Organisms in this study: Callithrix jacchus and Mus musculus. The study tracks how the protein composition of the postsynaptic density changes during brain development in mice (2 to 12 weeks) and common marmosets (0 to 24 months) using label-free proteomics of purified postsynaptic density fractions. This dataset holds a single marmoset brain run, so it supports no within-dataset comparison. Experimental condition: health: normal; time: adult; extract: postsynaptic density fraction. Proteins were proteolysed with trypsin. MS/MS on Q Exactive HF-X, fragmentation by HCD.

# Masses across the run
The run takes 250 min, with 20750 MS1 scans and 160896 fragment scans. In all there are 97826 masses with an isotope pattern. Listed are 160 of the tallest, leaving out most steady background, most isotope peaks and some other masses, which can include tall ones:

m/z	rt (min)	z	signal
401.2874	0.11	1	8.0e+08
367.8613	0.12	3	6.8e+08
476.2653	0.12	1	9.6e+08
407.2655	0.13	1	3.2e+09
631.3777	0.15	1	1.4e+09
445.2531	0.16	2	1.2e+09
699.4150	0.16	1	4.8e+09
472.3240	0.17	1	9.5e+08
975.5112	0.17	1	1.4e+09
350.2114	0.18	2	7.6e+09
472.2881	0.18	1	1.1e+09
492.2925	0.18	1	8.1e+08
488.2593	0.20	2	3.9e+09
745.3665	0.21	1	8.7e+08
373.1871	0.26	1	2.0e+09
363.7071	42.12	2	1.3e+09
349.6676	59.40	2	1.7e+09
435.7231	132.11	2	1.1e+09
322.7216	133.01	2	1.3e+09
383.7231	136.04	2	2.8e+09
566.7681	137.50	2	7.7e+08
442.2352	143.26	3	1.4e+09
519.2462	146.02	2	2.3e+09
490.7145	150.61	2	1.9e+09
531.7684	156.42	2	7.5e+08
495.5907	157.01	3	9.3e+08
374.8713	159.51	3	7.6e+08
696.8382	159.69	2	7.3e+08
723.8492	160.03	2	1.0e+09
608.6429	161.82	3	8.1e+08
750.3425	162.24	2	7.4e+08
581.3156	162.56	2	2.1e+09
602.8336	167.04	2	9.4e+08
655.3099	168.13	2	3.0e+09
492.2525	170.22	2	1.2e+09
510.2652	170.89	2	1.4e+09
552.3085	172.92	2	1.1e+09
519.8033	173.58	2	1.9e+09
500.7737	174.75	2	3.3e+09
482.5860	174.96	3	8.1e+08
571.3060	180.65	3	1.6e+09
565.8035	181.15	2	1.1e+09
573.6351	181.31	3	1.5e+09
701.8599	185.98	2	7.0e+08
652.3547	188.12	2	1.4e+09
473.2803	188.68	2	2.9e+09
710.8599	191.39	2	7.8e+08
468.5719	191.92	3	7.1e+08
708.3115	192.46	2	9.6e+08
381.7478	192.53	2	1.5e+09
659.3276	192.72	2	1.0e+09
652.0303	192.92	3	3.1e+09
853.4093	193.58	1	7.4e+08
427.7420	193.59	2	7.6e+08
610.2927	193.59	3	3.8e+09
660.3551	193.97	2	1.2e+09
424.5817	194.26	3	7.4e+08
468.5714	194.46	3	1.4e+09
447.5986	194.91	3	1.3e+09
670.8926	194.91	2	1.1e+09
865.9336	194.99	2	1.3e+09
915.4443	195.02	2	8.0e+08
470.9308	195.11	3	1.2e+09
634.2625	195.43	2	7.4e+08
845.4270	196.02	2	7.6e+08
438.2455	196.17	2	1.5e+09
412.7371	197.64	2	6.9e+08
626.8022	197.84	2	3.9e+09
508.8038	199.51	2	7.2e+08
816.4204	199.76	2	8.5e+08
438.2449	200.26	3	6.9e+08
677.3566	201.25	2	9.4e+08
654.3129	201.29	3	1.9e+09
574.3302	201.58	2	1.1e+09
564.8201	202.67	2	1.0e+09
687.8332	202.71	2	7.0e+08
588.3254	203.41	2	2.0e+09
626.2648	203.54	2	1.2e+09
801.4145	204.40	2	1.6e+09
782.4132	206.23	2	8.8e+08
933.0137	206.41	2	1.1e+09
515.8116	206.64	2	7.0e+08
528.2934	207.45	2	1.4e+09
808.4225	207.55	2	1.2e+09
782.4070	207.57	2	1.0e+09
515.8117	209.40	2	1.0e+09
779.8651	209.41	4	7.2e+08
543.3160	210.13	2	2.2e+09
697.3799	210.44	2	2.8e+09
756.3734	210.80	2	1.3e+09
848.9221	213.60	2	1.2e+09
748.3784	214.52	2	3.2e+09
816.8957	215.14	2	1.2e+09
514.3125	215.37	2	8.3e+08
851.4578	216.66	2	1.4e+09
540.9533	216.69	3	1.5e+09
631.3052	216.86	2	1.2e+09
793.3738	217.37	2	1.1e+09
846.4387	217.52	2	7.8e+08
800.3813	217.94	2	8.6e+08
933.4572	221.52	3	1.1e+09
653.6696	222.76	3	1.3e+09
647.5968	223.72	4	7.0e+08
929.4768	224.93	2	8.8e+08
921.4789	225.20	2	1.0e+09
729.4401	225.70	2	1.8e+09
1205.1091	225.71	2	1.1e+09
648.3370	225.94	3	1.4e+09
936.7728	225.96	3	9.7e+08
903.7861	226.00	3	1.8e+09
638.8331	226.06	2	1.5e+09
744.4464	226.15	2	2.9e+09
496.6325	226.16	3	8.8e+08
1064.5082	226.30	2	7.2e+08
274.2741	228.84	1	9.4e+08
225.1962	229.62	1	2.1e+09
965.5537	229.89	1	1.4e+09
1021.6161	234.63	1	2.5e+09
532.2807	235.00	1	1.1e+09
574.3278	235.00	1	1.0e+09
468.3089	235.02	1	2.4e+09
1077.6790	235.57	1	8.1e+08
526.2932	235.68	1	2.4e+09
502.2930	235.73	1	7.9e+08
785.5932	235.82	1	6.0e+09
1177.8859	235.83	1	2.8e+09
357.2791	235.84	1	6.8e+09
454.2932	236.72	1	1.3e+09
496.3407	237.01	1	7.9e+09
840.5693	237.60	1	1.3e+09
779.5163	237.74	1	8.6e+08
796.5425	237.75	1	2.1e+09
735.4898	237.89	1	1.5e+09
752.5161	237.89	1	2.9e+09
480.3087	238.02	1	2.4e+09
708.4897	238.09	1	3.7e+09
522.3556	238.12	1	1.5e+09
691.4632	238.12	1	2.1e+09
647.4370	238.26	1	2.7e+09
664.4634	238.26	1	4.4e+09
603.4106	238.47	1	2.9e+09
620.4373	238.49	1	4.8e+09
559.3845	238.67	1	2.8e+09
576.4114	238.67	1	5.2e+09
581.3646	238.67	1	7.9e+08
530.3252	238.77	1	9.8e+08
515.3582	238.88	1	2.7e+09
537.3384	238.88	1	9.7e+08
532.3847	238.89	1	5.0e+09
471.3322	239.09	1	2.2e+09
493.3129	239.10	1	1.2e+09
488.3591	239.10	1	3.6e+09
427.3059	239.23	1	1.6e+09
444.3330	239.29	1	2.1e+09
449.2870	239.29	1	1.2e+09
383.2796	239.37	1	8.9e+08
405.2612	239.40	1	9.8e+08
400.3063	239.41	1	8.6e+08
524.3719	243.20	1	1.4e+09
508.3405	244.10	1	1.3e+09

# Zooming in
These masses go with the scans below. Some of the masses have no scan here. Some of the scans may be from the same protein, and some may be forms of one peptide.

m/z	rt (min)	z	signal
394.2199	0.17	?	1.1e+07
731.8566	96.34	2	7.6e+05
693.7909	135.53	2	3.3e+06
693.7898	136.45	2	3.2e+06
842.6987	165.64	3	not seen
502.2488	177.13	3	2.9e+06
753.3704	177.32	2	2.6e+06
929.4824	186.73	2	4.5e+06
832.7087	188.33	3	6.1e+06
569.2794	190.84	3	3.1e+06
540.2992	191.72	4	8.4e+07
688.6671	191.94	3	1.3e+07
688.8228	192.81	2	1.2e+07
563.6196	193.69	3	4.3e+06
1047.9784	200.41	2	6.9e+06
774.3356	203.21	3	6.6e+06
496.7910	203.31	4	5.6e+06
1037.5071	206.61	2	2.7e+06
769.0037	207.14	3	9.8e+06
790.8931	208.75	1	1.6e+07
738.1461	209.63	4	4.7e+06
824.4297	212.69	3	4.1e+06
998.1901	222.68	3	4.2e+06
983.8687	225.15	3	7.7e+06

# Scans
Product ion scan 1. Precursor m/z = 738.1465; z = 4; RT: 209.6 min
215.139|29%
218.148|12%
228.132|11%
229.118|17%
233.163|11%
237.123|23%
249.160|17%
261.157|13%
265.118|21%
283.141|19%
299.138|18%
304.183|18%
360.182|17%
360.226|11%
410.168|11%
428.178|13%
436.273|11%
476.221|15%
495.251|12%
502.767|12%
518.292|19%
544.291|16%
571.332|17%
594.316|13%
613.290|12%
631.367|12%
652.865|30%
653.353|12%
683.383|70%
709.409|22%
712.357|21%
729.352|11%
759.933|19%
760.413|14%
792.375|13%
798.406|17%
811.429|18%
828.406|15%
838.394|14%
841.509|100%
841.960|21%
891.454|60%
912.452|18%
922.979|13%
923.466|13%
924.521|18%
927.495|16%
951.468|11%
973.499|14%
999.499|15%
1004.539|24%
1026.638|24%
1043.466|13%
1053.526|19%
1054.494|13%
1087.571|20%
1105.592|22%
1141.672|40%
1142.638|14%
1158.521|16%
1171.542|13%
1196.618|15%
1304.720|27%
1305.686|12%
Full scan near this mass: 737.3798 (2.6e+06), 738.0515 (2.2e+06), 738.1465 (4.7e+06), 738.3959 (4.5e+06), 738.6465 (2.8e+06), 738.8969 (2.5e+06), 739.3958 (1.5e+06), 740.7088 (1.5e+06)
Call: VPGPKDPAELTYYTLYN[+0.9840]GKPLLGTAAAK
Assignment confidence: confident
Not ruled out: n/a
Peak assignments: 218.148 -> y2, 360.226 -> y4, 518.292 -> y6, 631.367 -> y7, 841.509 -> y9, 1026.638 -> y11, 1141.672 -> y12, 571.332 -> y12 2+, 1304.720 -> y13, 652.865 -> y13 2+, 709.409 -> y14 2+, 759.933 -> y15 2+, 922.979 -> y17 2+, 973.499 -> y18 2+, 594.316 -> b6, 891.454 -> b9, 1004.539 -> b10, 502.767 -> b10 2+, 1105.592 -> b11, 811.429 -> b22 3+, 1087.571 -> b11-H2O, 544.291 -> b11-H2O 2+, 215.139 -> int. LT, 237.123 -> int. TY-CO, 265.118 -> int. TY, 410.168 -> int. TYY-H2O, 428.178 -> int. TYY

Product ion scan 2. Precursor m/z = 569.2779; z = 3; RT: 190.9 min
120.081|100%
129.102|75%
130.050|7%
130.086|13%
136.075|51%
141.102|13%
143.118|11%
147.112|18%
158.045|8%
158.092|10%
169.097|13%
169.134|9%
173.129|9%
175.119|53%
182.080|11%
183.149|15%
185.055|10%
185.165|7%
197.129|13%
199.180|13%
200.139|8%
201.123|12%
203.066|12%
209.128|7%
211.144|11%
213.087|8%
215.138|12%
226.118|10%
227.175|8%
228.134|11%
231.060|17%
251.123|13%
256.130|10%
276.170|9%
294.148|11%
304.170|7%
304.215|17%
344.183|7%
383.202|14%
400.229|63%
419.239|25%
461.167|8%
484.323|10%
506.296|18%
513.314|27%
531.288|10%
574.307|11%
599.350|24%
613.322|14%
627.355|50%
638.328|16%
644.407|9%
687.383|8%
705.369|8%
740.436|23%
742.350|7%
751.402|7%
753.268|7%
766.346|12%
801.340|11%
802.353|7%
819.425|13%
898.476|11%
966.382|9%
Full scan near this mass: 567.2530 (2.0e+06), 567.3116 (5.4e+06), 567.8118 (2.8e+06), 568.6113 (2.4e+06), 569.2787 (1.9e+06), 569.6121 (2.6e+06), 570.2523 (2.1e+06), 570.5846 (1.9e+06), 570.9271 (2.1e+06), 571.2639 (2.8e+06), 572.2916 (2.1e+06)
Call: N[+0.9840]DFKPDTM[+15.9949]INLPQR
Assignment confidence: probable
Not ruled out: n/a
Peak assignments: 175.119 -> y1, 400.229 -> y3, 513.314 -> y4, 627.355 -> y5, 740.436 -> y6, 231.060 -> b2, 966.382 -> b8, 766.346 -> b13 2+, 158.092 -> y1-NH3, 383.202 -> y3-NH3, 801.340 -> b7-H2O, 203.066 -> a2, 461.167 -> int. PDTM[+15.9949], 120.081 -> F immonium

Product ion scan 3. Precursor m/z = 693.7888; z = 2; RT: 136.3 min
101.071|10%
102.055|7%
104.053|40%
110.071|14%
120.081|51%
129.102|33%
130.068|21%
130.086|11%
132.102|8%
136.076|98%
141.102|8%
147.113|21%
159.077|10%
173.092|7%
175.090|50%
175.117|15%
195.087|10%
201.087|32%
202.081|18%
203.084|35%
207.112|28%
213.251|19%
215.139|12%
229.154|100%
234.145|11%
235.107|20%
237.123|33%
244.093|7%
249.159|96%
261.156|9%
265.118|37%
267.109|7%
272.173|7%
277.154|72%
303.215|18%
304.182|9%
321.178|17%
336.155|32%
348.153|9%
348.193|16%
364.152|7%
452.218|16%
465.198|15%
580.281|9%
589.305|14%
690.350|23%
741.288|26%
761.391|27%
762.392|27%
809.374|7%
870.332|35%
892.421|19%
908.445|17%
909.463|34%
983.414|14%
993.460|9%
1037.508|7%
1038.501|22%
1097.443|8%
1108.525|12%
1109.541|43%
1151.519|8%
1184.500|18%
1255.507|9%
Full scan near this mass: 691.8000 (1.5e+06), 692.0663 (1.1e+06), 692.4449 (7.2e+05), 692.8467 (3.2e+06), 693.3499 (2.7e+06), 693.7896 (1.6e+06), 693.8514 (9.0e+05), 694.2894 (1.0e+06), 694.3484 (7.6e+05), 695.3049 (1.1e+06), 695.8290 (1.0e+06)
Call: MASNLEC[+58.0055]QMSSK
Assignment confidence: confident
Not ruled out: n/a
Peak assignments: 147.113 -> y1, 234.145 -> y2, 321.178 -> y3, 452.218 -> y4, 580.281 -> y5, 741.288 -> y6, 870.332 -> y7, 983.414 -> y8, 1097.443 -> y9, 1184.500 -> y10, 203.084 -> b2, 129.102 -> y1-H2O, 130.086 -> y1-NH3, 175.090 -> a2, 101.071 -> Q immonium, 102.055 -> E immonium, 104.053 -> M immonium

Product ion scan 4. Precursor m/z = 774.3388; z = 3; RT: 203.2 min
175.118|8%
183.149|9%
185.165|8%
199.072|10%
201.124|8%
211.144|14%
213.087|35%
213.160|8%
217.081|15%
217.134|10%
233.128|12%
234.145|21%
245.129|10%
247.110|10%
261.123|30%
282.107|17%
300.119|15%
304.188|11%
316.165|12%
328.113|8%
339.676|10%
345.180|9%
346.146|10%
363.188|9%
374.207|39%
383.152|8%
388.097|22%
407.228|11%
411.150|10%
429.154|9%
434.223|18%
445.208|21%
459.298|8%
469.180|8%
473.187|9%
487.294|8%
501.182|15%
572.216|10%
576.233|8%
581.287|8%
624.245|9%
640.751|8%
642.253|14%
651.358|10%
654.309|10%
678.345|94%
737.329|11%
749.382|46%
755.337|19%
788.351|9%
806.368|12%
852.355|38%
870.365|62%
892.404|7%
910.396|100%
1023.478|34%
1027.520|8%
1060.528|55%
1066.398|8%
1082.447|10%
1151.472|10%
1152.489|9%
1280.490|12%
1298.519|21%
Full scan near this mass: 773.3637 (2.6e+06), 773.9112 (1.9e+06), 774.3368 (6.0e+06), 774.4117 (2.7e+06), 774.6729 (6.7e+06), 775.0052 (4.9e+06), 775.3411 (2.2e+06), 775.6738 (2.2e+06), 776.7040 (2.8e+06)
Call: EM[+15.9949]EHVLDPDSELC[+58.0055]APFAESK
Assignment confidence: confident
Not ruled out: n/a
Peak assignments: 234.145 -> y2, 363.188 -> y3, 434.223 -> y4, 581.287 -> y5, 678.345 -> y6, 339.676 -> y6 2+, 749.382 -> y7, 910.396 -> y8, 1023.478 -> y9, 642.253 -> b5, 755.337 -> b6, 870.365 -> b7, 1082.447 -> b9, 1298.519 -> b11, 345.180 -> y3-H2O, 213.087 -> b2-CH4SO, 624.245 -> b5-H2O, 737.329 -> b6-H2O, 806.368 -> b7-CH4SO, 852.355 -> b7-H2O, 1151.472 -> b10-H2O, 576.233 -> b10-H2O 2+, 640.751 -> b11-H2O 2+, 185.165 -> int. VL-CO, 199.072 -> int. SE-H2O, 213.160 -> int. VL, 217.081 -> int. SE, 217.134 -> int. PF-CO, 245.129 -> int. PF, 282.107 -> int. PDS-H2O, 300.119 -> int. PDS, 316.165 -> int. APF, 328.113 -> int. DPD, 445.208 -> int. PFAE

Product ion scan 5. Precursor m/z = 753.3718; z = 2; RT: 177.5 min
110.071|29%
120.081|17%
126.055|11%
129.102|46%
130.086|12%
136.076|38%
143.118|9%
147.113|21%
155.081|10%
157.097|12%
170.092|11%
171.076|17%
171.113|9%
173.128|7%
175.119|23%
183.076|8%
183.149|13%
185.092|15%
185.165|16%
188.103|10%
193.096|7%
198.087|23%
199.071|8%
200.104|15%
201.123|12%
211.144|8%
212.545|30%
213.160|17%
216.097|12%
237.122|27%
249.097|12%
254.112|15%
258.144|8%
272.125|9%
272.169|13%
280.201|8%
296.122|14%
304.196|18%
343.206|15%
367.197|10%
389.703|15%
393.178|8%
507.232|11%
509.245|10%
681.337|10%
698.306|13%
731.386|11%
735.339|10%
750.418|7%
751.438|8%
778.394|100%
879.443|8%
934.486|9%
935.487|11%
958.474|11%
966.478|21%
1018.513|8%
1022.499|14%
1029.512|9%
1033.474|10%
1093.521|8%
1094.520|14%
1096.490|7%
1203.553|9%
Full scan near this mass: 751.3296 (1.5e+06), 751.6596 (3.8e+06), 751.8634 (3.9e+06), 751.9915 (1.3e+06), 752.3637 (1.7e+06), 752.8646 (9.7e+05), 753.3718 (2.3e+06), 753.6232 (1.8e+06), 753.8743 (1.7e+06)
Call: KGYYDFPAVETSK via the M+1 peak
Assignment confidence: possible
Not ruled out: n/a
Peak assignments: 147.113 -> y1, 731.386 -> y7, 129.102 -> y1-H2O, 130.086 -> y1-NH3, 120.081 -> F immonium, 136.076 -> Y immonium

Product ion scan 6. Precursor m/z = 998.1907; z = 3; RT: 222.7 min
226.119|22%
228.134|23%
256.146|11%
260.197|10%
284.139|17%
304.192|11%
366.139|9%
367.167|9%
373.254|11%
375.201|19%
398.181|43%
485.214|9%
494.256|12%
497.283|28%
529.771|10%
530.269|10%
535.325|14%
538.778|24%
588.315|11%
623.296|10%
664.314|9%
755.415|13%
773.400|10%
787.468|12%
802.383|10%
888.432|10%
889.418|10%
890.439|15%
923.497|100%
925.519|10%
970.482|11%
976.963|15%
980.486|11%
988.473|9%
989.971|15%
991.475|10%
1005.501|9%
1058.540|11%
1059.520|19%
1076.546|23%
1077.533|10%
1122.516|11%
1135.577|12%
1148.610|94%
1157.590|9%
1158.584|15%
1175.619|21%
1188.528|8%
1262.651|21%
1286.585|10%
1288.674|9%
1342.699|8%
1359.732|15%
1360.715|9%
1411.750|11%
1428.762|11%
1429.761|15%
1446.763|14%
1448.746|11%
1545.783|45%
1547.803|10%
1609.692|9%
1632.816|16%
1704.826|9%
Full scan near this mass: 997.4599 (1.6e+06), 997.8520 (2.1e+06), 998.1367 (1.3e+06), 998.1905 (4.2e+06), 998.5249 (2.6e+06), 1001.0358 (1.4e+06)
Call: QHTPNLQSVAVLASPWNPQPAGYFQLK via the M+1 peak
Assignment confidence: confident
Not ruled out: n/a
Peak assignments: 260.197 -> y2, 535.325 -> y4, 755.415 -> y6, 923.497 -> y8, 1148.610 -> y10, 1262.651 -> y11, 1448.746 -> y12, 1545.783 -> y13, 773.400 -> y13 2+, 1632.816 -> y14, 367.167 -> b3, 1005.501 -> b9, 1076.546 -> b10, 538.778 -> b10 2+, 1175.619 -> b11, 588.315 -> b11 2+, 1359.732 -> b13, 1446.763 -> b14, 802.383 -> b7-NH3, 888.432 -> b8-H2O, 889.418 -> b8-NH3, 988.473 -> b9-NH3, 494.256 -> b9-H2O 2+, 1058.540 -> b10-H2O, 1059.520 -> b10-NH3, 529.771 -> b10-H2O 2+, 530.269 -> b10-NH3 2+, 1157.590 -> b11-H2O, 1158.584 -> b11-NH3, 1342.699 -> b13-NH3, 1428.762 -> b14-H2O, 1429.761 -> b14-NH3, 226.119 -> int. PQ, 228.134 -> int. NL, 256.146 -> int. PW-CO, 284.139 -> int. PW, 398.181 -> int. PWN, 485.214 -> int. SPWN, 623.296 -> int. PWNPQ

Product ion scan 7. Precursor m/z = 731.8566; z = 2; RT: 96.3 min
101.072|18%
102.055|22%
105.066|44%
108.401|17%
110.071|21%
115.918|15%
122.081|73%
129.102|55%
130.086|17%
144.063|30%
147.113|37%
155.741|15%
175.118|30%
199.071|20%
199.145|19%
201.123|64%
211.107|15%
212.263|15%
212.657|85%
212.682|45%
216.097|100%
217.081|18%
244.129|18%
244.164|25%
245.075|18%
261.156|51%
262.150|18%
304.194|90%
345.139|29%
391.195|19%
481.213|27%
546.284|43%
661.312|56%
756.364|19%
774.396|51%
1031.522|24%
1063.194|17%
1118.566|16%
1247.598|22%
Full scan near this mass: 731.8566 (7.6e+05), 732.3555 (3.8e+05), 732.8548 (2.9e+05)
Call: SQESSAVLN[+0.9840]GEVNK
Assignment confidence: confident
Not ruled out: n/a
Peak assignments: 147.113 -> y1, 261.156 -> y2, 546.284 -> y5, 661.312 -> y6, 774.396 -> y7, 1031.522 -> y10, 1118.566 -> y11, 1247.598 -> y12, 216.097 -> b2, 345.139 -> b3, 129.102 -> y1-H2O, 130.086 -> y1-NH3, 244.129 -> y2-NH3, 199.071 -> b2-NH3, 101.072 -> Q immonium, 102.055 -> E immonium

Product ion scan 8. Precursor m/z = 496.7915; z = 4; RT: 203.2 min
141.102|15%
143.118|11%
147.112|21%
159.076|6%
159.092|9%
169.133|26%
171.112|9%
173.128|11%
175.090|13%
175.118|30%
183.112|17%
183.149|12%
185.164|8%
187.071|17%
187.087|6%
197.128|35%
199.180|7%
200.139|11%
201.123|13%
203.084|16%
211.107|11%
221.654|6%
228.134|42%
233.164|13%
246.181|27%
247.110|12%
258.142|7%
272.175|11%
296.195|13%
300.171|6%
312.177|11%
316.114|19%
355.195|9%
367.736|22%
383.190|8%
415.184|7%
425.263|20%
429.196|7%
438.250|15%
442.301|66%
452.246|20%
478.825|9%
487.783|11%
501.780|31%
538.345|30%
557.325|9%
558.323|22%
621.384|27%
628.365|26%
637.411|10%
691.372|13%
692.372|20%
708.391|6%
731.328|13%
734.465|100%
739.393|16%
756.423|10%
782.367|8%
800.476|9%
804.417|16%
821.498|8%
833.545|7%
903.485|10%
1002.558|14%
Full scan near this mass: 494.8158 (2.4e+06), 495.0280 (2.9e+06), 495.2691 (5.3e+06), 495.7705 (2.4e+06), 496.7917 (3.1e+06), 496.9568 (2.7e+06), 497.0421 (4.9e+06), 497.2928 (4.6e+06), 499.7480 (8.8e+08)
Call: MALTLHHVVLLQADPVVK
Assignment confidence: confident
Not ruled out: n/a
Peak assignments: 147.112 -> y1, 246.181 -> y2, 173.128 -> y3 2+, 442.301 -> y4, 221.654 -> y4 2+, 557.325 -> y5, 628.365 -> y6, 756.423 -> y7, 203.084 -> b2, 804.417 -> b7, 903.485 -> b8, 452.246 -> b8 2+, 1002.558 -> b9, 501.780 -> b9 2+, 558.323 -> b10 2+, 739.393 -> y7-NH3, 175.090 -> a2, 296.195 -> int. PVV, 383.190 -> int. ADPV
Another precursor seems to contribute: LNLGEEVPVIIHR (3+, m/z 496.96): 175.118 -> y1, 228.134 -> b2, 312.177 -> y2, 425.263 -> y3, 538.345 -> y4, 637.411 -> y5, 734.465 -> y6

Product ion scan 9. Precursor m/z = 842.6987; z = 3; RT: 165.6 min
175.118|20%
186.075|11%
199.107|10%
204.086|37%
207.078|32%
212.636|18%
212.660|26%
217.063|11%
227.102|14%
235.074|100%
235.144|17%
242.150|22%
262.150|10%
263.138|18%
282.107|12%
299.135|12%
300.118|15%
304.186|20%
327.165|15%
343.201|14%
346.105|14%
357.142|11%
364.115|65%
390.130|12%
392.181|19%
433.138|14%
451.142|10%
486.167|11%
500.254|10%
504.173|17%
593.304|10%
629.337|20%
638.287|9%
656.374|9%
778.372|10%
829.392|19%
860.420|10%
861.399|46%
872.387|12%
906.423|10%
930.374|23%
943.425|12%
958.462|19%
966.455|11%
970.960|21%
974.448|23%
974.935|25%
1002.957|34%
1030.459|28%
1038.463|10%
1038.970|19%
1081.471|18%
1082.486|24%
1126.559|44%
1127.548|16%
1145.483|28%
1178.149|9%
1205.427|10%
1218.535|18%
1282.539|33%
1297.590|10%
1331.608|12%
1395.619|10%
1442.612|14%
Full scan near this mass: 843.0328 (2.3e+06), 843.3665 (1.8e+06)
Call: M[+15.9949]SESAGPEPTQLHDSASFTQM[+15.9949]SR
Assignment confidence: confident
Not ruled out: n/a
Peak assignments: 175.118 -> y1, 262.150 -> y2, 638.287 -> y5, 872.387 -> y7, 943.425 -> y8, 1030.459 -> y9, 1145.483 -> y10, 1282.539 -> y11, 1395.619 -> y12, 861.399 -> y15 2+, 974.448 -> y17 2+, 1002.957 -> y18 2+, 1038.463 -> y19 2+, 235.074 -> b2, 364.115 -> b3, 451.142 -> b4, 966.455 -> y9-CH4SO, 1218.535 -> y11-CH4SO, 829.392 -> y15-CH4SO 2+, 970.960 -> y18-CH4SO 2+, 217.063 -> b2-H2O, 300.118 -> b3-CH4SO, 346.105 -> b3-H2O, 433.138 -> b4-H2O, 504.173 -> b5-H2O, 207.078 -> a2, 199.107 -> int. PT, 227.102 -> int. PE, 242.150 -> int. QL, 327.165 -> int. PTQ, 1038.970 -> y19 2+ 13C

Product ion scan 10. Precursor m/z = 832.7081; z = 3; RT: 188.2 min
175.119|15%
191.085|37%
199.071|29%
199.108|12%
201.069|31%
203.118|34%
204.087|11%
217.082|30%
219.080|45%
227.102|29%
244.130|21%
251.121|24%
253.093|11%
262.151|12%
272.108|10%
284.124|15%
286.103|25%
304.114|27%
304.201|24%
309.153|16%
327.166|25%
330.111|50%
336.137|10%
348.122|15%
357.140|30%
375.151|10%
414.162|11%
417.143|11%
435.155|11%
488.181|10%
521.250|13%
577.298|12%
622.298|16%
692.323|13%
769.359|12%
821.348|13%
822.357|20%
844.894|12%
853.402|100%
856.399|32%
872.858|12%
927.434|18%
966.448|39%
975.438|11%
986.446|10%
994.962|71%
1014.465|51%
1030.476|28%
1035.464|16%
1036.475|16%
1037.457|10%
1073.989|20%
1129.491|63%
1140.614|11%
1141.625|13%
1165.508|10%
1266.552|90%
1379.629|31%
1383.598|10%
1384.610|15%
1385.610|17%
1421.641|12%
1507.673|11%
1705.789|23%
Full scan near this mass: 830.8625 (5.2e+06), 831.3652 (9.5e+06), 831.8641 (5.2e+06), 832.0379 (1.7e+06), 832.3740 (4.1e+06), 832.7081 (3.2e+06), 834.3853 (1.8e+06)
Call: MSESAGPEPTQLHDSASFTQMSR via the M+2 peak
Assignment confidence: confident
Not ruled out: n/a
Peak assignments: 175.119 -> y1, 262.151 -> y2, 521.250 -> y4, 622.298 -> y5, 769.359 -> y6, 856.399 -> y7, 927.434 -> y8, 1014.465 -> y9, 1129.491 -> y10, 1266.552 -> y11, 1379.629 -> y12, 1705.789 -> y15, 853.402 -> y15 2+, 966.448 -> y17 2+, 994.962 -> y18 2+, 1030.476 -> y19 2+, 1073.989 -> y20 2+, 219.080 -> b2, 348.122 -> b3, 435.155 -> b4, 844.894 -> y15-NH3 2+, 986.446 -> y18-NH3 2+, 201.069 -> b2-H2O, 330.111 -> b3-H2O, 417.143 -> b4-H2O, 488.181 -> b5-H2O, 191.085 -> a2, 199.071 -> int. SE-H2O, 199.108 -> int. PT, 217.082 -> int. SE, 227.102 -> int. PE, 253.093 -> int. HD, 284.124 -> int. GPE, 286.103 -> int. SES-H2O, 304.114 -> int. SES, 309.153 -> int. PTQ-H2O, 327.166 -> int. PTQ, 375.151 -> int. SESA

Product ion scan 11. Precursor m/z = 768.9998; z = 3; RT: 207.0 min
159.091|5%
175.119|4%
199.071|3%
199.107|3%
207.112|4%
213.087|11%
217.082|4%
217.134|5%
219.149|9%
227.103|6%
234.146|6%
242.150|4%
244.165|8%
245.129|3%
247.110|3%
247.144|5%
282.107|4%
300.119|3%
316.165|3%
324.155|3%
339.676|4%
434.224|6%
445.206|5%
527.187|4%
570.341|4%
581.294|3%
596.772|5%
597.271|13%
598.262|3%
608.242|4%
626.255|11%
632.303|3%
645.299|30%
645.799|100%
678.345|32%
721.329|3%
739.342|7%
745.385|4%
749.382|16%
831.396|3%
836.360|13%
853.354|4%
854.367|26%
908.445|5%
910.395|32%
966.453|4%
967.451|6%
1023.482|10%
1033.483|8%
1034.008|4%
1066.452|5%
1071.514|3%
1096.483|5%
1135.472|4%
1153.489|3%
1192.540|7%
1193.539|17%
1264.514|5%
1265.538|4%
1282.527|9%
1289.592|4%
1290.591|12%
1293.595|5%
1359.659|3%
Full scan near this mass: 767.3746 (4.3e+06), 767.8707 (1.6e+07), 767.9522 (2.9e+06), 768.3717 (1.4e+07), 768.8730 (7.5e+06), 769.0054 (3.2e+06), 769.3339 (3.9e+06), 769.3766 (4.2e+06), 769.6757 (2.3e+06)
Against scan 4, the neutral mass is about 16.02 Da lighter. The peaks in common include scan 4's y2, y4, y5, y6, y6 2+, y7, y8 and y9. Moved by the same mass: that scan's b7 to 854.367, b9 to 1066.452, b11 to 1282.527.
Call: EMEHVLDPDSELC[+58.0055]APFAESK
Assignment confidence: probable
Not ruled out: n/a
Peak assignments: 234.146 -> y2, 434.224 -> y4, 581.294 -> y5, 678.345 -> y6, 339.676 -> y6 2+, 749.382 -> y7, 910.395 -> y8, 1023.482 -> y9, 527.187 -> b4, 626.255 -> b5, 739.342 -> b6, 854.367 -> b7, 1066.452 -> b9, 1153.489 -> b10, 1282.527 -> b11, 608.242 -> b5-H2O, 721.329 -> b6-H2O, 836.360 -> b7-H2O, 1135.472 -> b10-H2O, 1264.514 -> b11-H2O, 598.262 -> a5, 282.107 -> int. PDS-H2O, 300.119 -> int. PDS, 316.165 -> int. APF, 445.206 -> int. PFAE

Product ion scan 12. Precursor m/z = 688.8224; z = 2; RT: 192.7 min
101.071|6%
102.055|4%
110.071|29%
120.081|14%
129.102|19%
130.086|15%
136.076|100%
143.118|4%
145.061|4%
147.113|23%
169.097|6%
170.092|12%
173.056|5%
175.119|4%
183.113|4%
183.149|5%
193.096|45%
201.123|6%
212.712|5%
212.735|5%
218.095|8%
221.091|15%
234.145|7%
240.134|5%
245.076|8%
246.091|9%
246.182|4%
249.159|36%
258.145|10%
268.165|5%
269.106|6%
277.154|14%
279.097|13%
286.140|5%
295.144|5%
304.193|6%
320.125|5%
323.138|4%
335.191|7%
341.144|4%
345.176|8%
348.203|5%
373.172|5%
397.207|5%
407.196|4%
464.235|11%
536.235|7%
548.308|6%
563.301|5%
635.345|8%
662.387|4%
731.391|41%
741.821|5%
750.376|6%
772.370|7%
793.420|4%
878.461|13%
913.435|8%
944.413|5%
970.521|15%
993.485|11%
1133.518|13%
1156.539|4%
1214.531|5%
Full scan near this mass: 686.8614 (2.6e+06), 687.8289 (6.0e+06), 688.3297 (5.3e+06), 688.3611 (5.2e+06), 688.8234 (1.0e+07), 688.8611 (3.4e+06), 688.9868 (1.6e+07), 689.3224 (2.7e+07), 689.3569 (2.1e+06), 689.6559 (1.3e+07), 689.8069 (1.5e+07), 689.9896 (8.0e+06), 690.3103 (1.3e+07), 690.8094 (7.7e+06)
Call: GYYDFPAVETSK
Assignment confidence: confident
Not ruled out: n/a
Peak assignments: 147.113 -> y1, 234.145 -> y2, 335.191 -> y3, 464.235 -> y4, 563.301 -> y5, 731.391 -> y7, 878.461 -> y8, 993.485 -> y9, 1156.539 -> y10, 221.091 -> b2, 129.102 -> y1-H2O, 130.086 -> y1-NH3, 193.096 -> a2, 169.097 -> int. PA, 268.165 -> int. PAV, 279.097 -> int. YD, 397.207 -> int. PAVE, 102.055 -> E immonium, 120.081 -> F immonium, 136.076 -> Y immonium

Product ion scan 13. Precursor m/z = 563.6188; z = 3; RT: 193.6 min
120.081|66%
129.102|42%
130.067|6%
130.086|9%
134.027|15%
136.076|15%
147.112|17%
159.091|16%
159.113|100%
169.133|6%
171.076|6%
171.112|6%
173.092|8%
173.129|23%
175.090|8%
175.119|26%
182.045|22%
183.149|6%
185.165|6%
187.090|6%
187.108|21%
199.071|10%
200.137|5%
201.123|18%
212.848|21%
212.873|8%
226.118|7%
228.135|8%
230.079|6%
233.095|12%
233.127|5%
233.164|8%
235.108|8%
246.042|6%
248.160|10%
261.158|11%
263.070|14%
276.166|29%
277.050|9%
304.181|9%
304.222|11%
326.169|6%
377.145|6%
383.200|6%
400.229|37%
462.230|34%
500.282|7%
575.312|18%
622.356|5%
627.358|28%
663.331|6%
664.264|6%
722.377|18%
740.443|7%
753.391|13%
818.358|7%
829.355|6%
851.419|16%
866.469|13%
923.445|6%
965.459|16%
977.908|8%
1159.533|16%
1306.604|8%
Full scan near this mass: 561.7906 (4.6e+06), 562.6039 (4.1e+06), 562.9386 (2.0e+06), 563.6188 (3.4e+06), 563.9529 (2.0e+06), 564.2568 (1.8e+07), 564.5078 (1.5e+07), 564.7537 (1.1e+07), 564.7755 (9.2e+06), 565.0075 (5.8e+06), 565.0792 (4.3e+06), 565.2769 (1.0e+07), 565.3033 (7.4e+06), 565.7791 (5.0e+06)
Against scan 2, this peptide measures about 16.98 Da lighter. Recurring here: that scan's y1, y3, y5 and y6.
Call: NDFKPDTMINLPQR
Assignment confidence: confident
Not ruled out: n/a
Peak assignments: 175.119 -> y1, 400.229 -> y3, 627.358 -> y5, 740.443 -> y6, 230.079 -> b2, 377.145 -> b3, 818.358 -> b7, 383.200 -> y3-NH3, 120.081 -> F immonium

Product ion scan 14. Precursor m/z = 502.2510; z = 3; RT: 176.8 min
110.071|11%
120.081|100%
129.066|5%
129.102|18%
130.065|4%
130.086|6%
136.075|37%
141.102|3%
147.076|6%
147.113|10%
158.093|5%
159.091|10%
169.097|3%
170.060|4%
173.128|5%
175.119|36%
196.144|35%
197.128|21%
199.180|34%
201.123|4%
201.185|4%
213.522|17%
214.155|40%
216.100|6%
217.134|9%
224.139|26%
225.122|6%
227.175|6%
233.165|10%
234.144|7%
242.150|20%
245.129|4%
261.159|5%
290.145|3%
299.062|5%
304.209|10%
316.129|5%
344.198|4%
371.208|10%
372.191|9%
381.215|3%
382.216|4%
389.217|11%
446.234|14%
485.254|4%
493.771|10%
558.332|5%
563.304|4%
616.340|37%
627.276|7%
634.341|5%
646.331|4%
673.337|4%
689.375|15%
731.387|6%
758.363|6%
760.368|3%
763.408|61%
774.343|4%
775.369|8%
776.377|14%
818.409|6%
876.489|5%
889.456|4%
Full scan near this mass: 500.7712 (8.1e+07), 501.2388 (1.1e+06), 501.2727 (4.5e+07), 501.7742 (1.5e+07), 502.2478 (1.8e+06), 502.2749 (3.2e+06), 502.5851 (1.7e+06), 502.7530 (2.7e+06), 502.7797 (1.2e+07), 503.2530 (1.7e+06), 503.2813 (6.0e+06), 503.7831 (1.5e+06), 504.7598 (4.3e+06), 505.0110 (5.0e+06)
Relative to scan 12, this peptide measures about 128.10 Da heavier. The peaks in common include that scan's y1, y2, y5 and y7.
Call: KGYYDFPAVETSK
Assignment confidence: confident
Not ruled out: n/a
Peak assignments: 147.113 -> y1, 234.144 -> y2, 563.304 -> y5, 634.341 -> y6, 731.387 -> y7, 627.276 -> b5, 774.343 -> b6, 129.102 -> y1-H2O, 130.086 -> y1-NH3, 159.091 -> y3-H2O 2+, 169.097 -> b2-NH3, 120.081 -> F immonium, 136.075 -> Y immonium
Another precursor seems to contribute: QIFLGGVDR (2+, m/z 502.78): 175.119 -> y1, 242.150 -> b2, 290.145 -> y2, 389.217 -> b3, 446.234 -> y4, 616.340 -> b6, 763.408 -> y7, 876.489 -> y8

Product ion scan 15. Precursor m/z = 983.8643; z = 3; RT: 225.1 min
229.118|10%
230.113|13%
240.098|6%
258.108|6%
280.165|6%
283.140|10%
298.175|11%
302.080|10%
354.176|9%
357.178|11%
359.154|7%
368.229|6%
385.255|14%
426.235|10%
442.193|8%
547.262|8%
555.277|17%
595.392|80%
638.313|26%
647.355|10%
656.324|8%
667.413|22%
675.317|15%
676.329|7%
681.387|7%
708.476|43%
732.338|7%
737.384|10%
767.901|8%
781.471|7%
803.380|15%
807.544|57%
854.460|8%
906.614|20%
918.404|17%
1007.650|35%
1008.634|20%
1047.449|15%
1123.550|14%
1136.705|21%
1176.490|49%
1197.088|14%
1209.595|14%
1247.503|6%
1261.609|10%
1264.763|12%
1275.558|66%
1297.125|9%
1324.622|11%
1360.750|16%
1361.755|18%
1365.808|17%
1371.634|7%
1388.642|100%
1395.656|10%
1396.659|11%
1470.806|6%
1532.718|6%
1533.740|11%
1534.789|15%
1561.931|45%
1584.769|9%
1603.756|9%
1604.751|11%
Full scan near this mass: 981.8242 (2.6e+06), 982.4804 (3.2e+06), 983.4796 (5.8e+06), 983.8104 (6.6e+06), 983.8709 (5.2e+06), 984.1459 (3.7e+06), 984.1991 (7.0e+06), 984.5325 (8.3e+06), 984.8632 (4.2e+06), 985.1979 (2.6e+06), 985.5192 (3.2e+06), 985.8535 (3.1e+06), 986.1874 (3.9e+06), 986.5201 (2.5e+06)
Call: [-17.0265]-QHLGQQGADEEVIPVTQETVVLPLPIR
Assignment confidence: confident
Not ruled out: n/a
Peak assignments: 385.255 -> y3, 595.392 -> y5, 708.476 -> y6, 807.544 -> y7, 906.614 -> y8, 1136.705 -> y10, 1264.763 -> y11, 1365.808 -> y12, 1561.931 -> y14, 781.471 -> y14 2+, 547.262 -> b5, 675.317 -> b6, 732.338 -> b7, 803.380 -> b8, 918.404 -> b9, 1047.449 -> b10, 1176.490 -> b11, 1275.558 -> b12, 1388.642 -> b13, 1584.769 -> b15, 368.229 -> y3-NH3, 229.118 -> int. EV, 230.113 -> int. TQ, 240.098 -> int. QE-H2O, 258.108 -> int. QE, 280.165 -> int. PVT-H2O, 298.175 -> int. PVT, 359.154 -> int. TQE, 426.235 -> int. PVTQ, 555.277 -> int. PVTQE, 656.324 -> int. PVTQET

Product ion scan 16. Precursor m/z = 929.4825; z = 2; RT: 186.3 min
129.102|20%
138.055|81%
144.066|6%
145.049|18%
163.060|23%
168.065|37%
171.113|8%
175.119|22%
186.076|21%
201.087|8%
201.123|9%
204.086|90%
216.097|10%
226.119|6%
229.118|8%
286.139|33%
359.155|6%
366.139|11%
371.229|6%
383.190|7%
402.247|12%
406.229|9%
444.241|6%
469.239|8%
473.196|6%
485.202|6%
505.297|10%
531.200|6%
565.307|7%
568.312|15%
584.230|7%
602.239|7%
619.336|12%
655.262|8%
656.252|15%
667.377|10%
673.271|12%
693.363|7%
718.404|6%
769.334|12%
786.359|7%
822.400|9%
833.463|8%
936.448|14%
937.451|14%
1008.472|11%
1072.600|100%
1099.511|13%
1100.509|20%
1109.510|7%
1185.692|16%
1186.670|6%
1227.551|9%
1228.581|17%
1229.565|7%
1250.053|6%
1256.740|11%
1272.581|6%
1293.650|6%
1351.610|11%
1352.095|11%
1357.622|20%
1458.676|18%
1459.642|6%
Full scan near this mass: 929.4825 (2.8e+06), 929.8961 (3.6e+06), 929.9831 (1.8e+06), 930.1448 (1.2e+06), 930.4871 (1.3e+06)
Call: AENTDAALPAASAAVVTTGK
Assignment confidence: probable
Not ruled out: n/a
Peak assignments: 406.229 -> y4, 505.297 -> y5, 833.463 -> y9, 1072.600 -> y12, 1185.692 -> y13, 201.087 -> b2, 531.200 -> b5, 602.239 -> b6, 673.271 -> b7, 786.359 -> b8, 129.102 -> y1-H2O, 444.241 -> y10-NH3 2+, 584.230 -> b6-H2O, 655.262 -> b7-H2O, 656.252 -> b7-NH3, 769.334 -> b8-NH3, 936.448 -> b10-H2O, 1008.472 -> b11-NH3, 359.155 -> int. TDAA, 371.229 -> int. AVVT, 469.239 -> int. PAASAA, 937.451 -> b10-H2O 13C

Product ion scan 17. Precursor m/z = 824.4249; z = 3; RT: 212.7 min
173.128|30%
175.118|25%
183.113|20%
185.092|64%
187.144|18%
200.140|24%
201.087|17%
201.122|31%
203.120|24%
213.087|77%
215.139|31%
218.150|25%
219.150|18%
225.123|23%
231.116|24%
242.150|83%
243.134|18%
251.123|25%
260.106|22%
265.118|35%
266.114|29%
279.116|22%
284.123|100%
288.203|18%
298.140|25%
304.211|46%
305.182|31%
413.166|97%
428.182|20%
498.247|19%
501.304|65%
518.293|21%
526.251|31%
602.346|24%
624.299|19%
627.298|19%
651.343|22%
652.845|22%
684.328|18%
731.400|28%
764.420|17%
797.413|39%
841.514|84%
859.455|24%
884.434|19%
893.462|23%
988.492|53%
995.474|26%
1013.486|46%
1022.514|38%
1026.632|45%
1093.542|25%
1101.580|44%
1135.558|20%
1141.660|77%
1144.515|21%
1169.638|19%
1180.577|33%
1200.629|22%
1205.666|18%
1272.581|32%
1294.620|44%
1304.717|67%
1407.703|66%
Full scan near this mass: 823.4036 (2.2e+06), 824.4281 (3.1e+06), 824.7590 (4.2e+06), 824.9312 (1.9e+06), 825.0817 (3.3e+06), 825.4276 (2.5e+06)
Relative to scan 1, this peptide measures about 478.30 Da lighter. The peaks in common include scan 1's y2, y6, y9, y11, y12 and y13. Shifted by that mass: that scan's b11 to 627.298 (b6 here).
Call: DPAELTYYTLYN[+0.9840]GKPLLGTAAAK
Assignment confidence: confident
Not ruled out: n/a
Peak assignments: 218.150 -> y2, 518.293 -> y6, 841.514 -> y9, 1026.632 -> y11, 1141.660 -> y12, 1304.717 -> y13, 213.087 -> b2, 284.123 -> b3, 413.166 -> b4, 526.251 -> b5, 627.298 -> b6, 200.140 -> y2-H2O, 201.122 -> y2-NH3, 266.114 -> b3-H2O, 185.092 -> a2, 298.140 -> int. PAE, 428.182 -> int. TYY

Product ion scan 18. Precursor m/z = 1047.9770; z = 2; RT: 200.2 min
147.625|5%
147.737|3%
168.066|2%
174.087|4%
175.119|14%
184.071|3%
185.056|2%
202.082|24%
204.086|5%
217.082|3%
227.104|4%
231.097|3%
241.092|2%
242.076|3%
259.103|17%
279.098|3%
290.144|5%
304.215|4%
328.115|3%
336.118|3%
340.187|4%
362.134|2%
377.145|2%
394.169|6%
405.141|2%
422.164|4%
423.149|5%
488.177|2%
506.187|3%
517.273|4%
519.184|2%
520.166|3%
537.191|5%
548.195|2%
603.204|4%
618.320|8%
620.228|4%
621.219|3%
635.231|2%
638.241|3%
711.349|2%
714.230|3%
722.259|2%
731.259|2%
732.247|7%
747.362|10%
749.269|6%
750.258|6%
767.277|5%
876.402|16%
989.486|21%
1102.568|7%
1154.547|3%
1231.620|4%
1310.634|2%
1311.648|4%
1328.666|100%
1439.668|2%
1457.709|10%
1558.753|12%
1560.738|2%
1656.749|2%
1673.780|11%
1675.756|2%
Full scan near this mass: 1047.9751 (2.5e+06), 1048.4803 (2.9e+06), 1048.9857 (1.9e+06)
Call: NSGYDTEPEIIEETNIDR
Assignment confidence: confident
Not ruled out: n/a
Peak assignments: 175.119 -> y1, 290.144 -> y2, 517.273 -> y4, 618.320 -> y5, 747.362 -> y6, 876.402 -> y7, 989.486 -> y8, 1102.568 -> y9, 1231.620 -> y10, 1328.666 -> y11, 1457.709 -> y12, 1558.753 -> y13, 1673.780 -> y14, 202.082 -> b2, 259.103 -> b3, 422.164 -> b4, 537.191 -> b5, 638.241 -> b6, 767.277 -> b7, 1311.648 -> y11-NH3, 1656.749 -> y14-NH3, 184.071 -> b2-H2O, 185.056 -> b2-NH3, 241.092 -> b3-H2O, 242.076 -> b3-NH3, 405.141 -> b4-NH3, 519.184 -> b5-H2O, 520.166 -> b5-NH3, 620.228 -> b6-H2O, 621.219 -> b6-NH3, 749.269 -> b7-H2O, 750.258 -> b7-NH3, 174.087 -> a2, 394.169 -> a4, 217.082 -> int. DT, 227.104 -> int. EP, 231.097 -> int. TE, 279.098 -> int. YD, 336.118 -> int. GYD, 340.187 -> int. PEI, 423.149 -> int. SGYD, 711.349 -> int. PEIIEE

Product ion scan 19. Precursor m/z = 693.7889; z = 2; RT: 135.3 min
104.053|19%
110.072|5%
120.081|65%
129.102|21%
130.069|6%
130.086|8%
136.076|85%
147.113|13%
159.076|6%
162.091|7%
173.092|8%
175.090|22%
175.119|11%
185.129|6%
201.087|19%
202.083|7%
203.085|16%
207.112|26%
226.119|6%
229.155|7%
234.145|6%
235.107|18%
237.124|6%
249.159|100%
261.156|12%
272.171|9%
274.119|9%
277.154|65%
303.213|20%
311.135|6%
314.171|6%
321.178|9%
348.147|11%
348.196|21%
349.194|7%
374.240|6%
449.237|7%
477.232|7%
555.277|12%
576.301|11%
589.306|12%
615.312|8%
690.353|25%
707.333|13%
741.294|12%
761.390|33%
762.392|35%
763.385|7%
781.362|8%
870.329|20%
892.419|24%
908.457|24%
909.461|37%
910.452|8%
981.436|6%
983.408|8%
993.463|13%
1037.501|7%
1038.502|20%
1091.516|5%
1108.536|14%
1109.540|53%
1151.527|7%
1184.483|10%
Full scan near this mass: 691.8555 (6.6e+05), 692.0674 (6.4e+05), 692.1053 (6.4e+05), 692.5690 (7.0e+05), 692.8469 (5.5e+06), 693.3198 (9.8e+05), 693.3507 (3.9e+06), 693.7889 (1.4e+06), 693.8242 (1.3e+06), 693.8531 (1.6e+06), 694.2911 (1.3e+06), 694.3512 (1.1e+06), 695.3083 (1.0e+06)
The same precursor as scan 3. The peaks in common include that scan's b2, y1, y2, y3, y6, y7, y8 and y10.
Call: MASNLEC[+58.0055]QMSSK
Assignment confidence: probable
Not ruled out: n/a
Peak assignments: 147.113 -> y1, 234.145 -> y2, 321.178 -> y3, 741.294 -> y6, 870.329 -> y7, 983.408 -> y8, 1184.483 -> y10, 203.085 -> b2, 129.102 -> y1-H2O, 130.086 -> y1-NH3, 175.090 -> a2, 104.053 -> M immonium
Another precursor seems to contribute: FSGTTGQMSDLNK (2+, m/z 693.32): 235.107 -> b2, 261.156 -> y2, 374.240 -> y3, 576.301 -> y5, 707.333 -> y6, 892.419 -> y8, 993.463 -> y9, 1151.527 -> y11

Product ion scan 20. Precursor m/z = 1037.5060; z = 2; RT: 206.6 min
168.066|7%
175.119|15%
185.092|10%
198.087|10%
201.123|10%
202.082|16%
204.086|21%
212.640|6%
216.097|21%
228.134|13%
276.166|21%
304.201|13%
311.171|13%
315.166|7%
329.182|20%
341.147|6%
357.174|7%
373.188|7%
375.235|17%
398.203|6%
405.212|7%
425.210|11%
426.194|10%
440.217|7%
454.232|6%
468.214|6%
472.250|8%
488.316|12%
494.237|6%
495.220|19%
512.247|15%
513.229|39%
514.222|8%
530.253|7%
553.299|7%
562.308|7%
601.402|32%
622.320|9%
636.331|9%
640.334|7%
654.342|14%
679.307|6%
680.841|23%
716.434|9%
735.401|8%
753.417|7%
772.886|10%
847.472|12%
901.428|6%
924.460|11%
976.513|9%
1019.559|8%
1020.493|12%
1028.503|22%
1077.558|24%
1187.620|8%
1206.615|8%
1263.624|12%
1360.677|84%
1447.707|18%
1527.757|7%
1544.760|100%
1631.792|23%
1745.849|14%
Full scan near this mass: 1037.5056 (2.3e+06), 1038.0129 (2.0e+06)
Call: QSLNSPSPGETEMDLLVTR
Assignment confidence: confident
Not ruled out: n/a
Peak assignments: 175.119 -> y1, 276.166 -> y2, 375.235 -> y3, 488.316 -> y4, 601.402 -> y5, 716.434 -> y6, 847.472 -> y7, 976.513 -> y8, 1077.558 -> y9, 1263.624 -> y11, 1360.677 -> y12, 680.841 -> y12 2+, 1447.707 -> y13, 1544.760 -> y14, 772.886 -> y14 2+, 1631.792 -> y15, 1745.849 -> y16, 216.097 -> b2, 329.182 -> b3, 530.253 -> b5, 198.087 -> b2-H2O, 311.171 -> b3-H2O, 425.210 -> b4-H2O, 426.194 -> b4-NH3, 512.247 -> b5-H2O, 513.229 -> b5-NH3, 1028.503 -> precursor-H2O 2+, 185.092 -> int. SP, 201.123 -> int. SL, 202.082 -> int. NS, 228.134 -> int. LN, 315.166 -> int. SLN

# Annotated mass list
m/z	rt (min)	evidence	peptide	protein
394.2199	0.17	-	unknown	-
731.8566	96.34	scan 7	SQESSAVLN[+0.9840]GEVNK	KIAA1549 like (A0A5F4WJC1)
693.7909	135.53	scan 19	MASNLEC[+58.0055]QMSSK	KIAA1549 like (A0A5F4WJC1)
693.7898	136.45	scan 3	MASNLEC[+58.0055]QMSSK	KIAA1549 like (A0A5F4WJC1)
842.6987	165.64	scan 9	M[+15.9949]SESAGPEPTQLHDSASFTQM[+15.9949]SR	KIAA1549 like (A0A5F4WJC1)
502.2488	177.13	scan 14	KGYYDFPAVETSK	KIAA1549 like (A0A5F4WJC1)
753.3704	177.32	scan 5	KGYYDFPAVETSK via the M+1 peak (uncertain)	KIAA1549 like (A0A5F4WJC1), if the peptide is right
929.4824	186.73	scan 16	AENTDAALPAASAAVVTTGK	KIAA1549 like (A0A5F4WJC1)
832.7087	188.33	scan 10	MSESAGPEPTQLHDSASFTQMSR via the M+2 peak	KIAA1549 like (A0A5F4WJC1)
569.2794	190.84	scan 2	N[+0.9840]DFKPDTM[+15.9949]INLPQR	KIAA1549 like (A0A5F4WJC1)
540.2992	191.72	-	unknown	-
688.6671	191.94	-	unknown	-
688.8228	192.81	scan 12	GYYDFPAVETSK	KIAA1549 like (A0A5F4WJC1)
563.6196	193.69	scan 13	NDFKPDTMINLPQR	KIAA1549 like (A0A5F4WJC1)
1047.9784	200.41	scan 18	NSGYDTEPEIIEETNIDR	KIAA1549 like (A0A5F4WJC1)
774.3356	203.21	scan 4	EM[+15.9949]EHVLDPDSELC[+58.0055]APFAESK	KIAA1549 like (A0A5F4WJC1)
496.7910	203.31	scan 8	MALTLHHVVLLQADPVVK	KIAA1549 like (A0A5F4WJC1)
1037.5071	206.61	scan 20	QSLNSPSPGETEMDLLVTR	KIAA1549 like (A0A5F4WJC1)
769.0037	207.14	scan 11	EMEHVLDPDSELC[+58.0055]APFAESK	KIAA1549 like (A0A5F4WJC1)
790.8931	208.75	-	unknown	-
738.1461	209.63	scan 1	VPGPKDPAELTYYTLYN[+0.9840]GKPLLGTAAAK	KIAA1549 like (A0A5F4WJC1)
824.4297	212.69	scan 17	DPAELTYYTLYN[+0.9840]GKPLLGTAAAK	KIAA1549 like (A0A5F4WJC1)
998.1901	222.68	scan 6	QHTPNLQSVAVLASPWNPQPAGYFQLK via the M+1 peak	KIAA1549 like (A0A5F4WJC1)
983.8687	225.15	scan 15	[-17.0265]-QHLGQQGADEEVIPVTQETVVLPLPIR	KIAA1549 like (A0A5F4WJC1)

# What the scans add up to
- Scans 1, 2, 3, 4, 6, 7, 8, 9, 10, 11, 12, 13, 14, 15, 16, 17, 18, 19 and 20: 15 peptides of KIAA1549 like (KIAA1549L, A0A5F4WJC1). These scans cover residues 1095-1126, 1216-1242, 1420-1447, 1457-1474, 1510-1523, 1535-1561, 1680-1693, 1715-1727, 1742-1761, 1775-1793, 1802-1819 and 1967-1989 of its 2149 residues. Scan 5 may belong here too.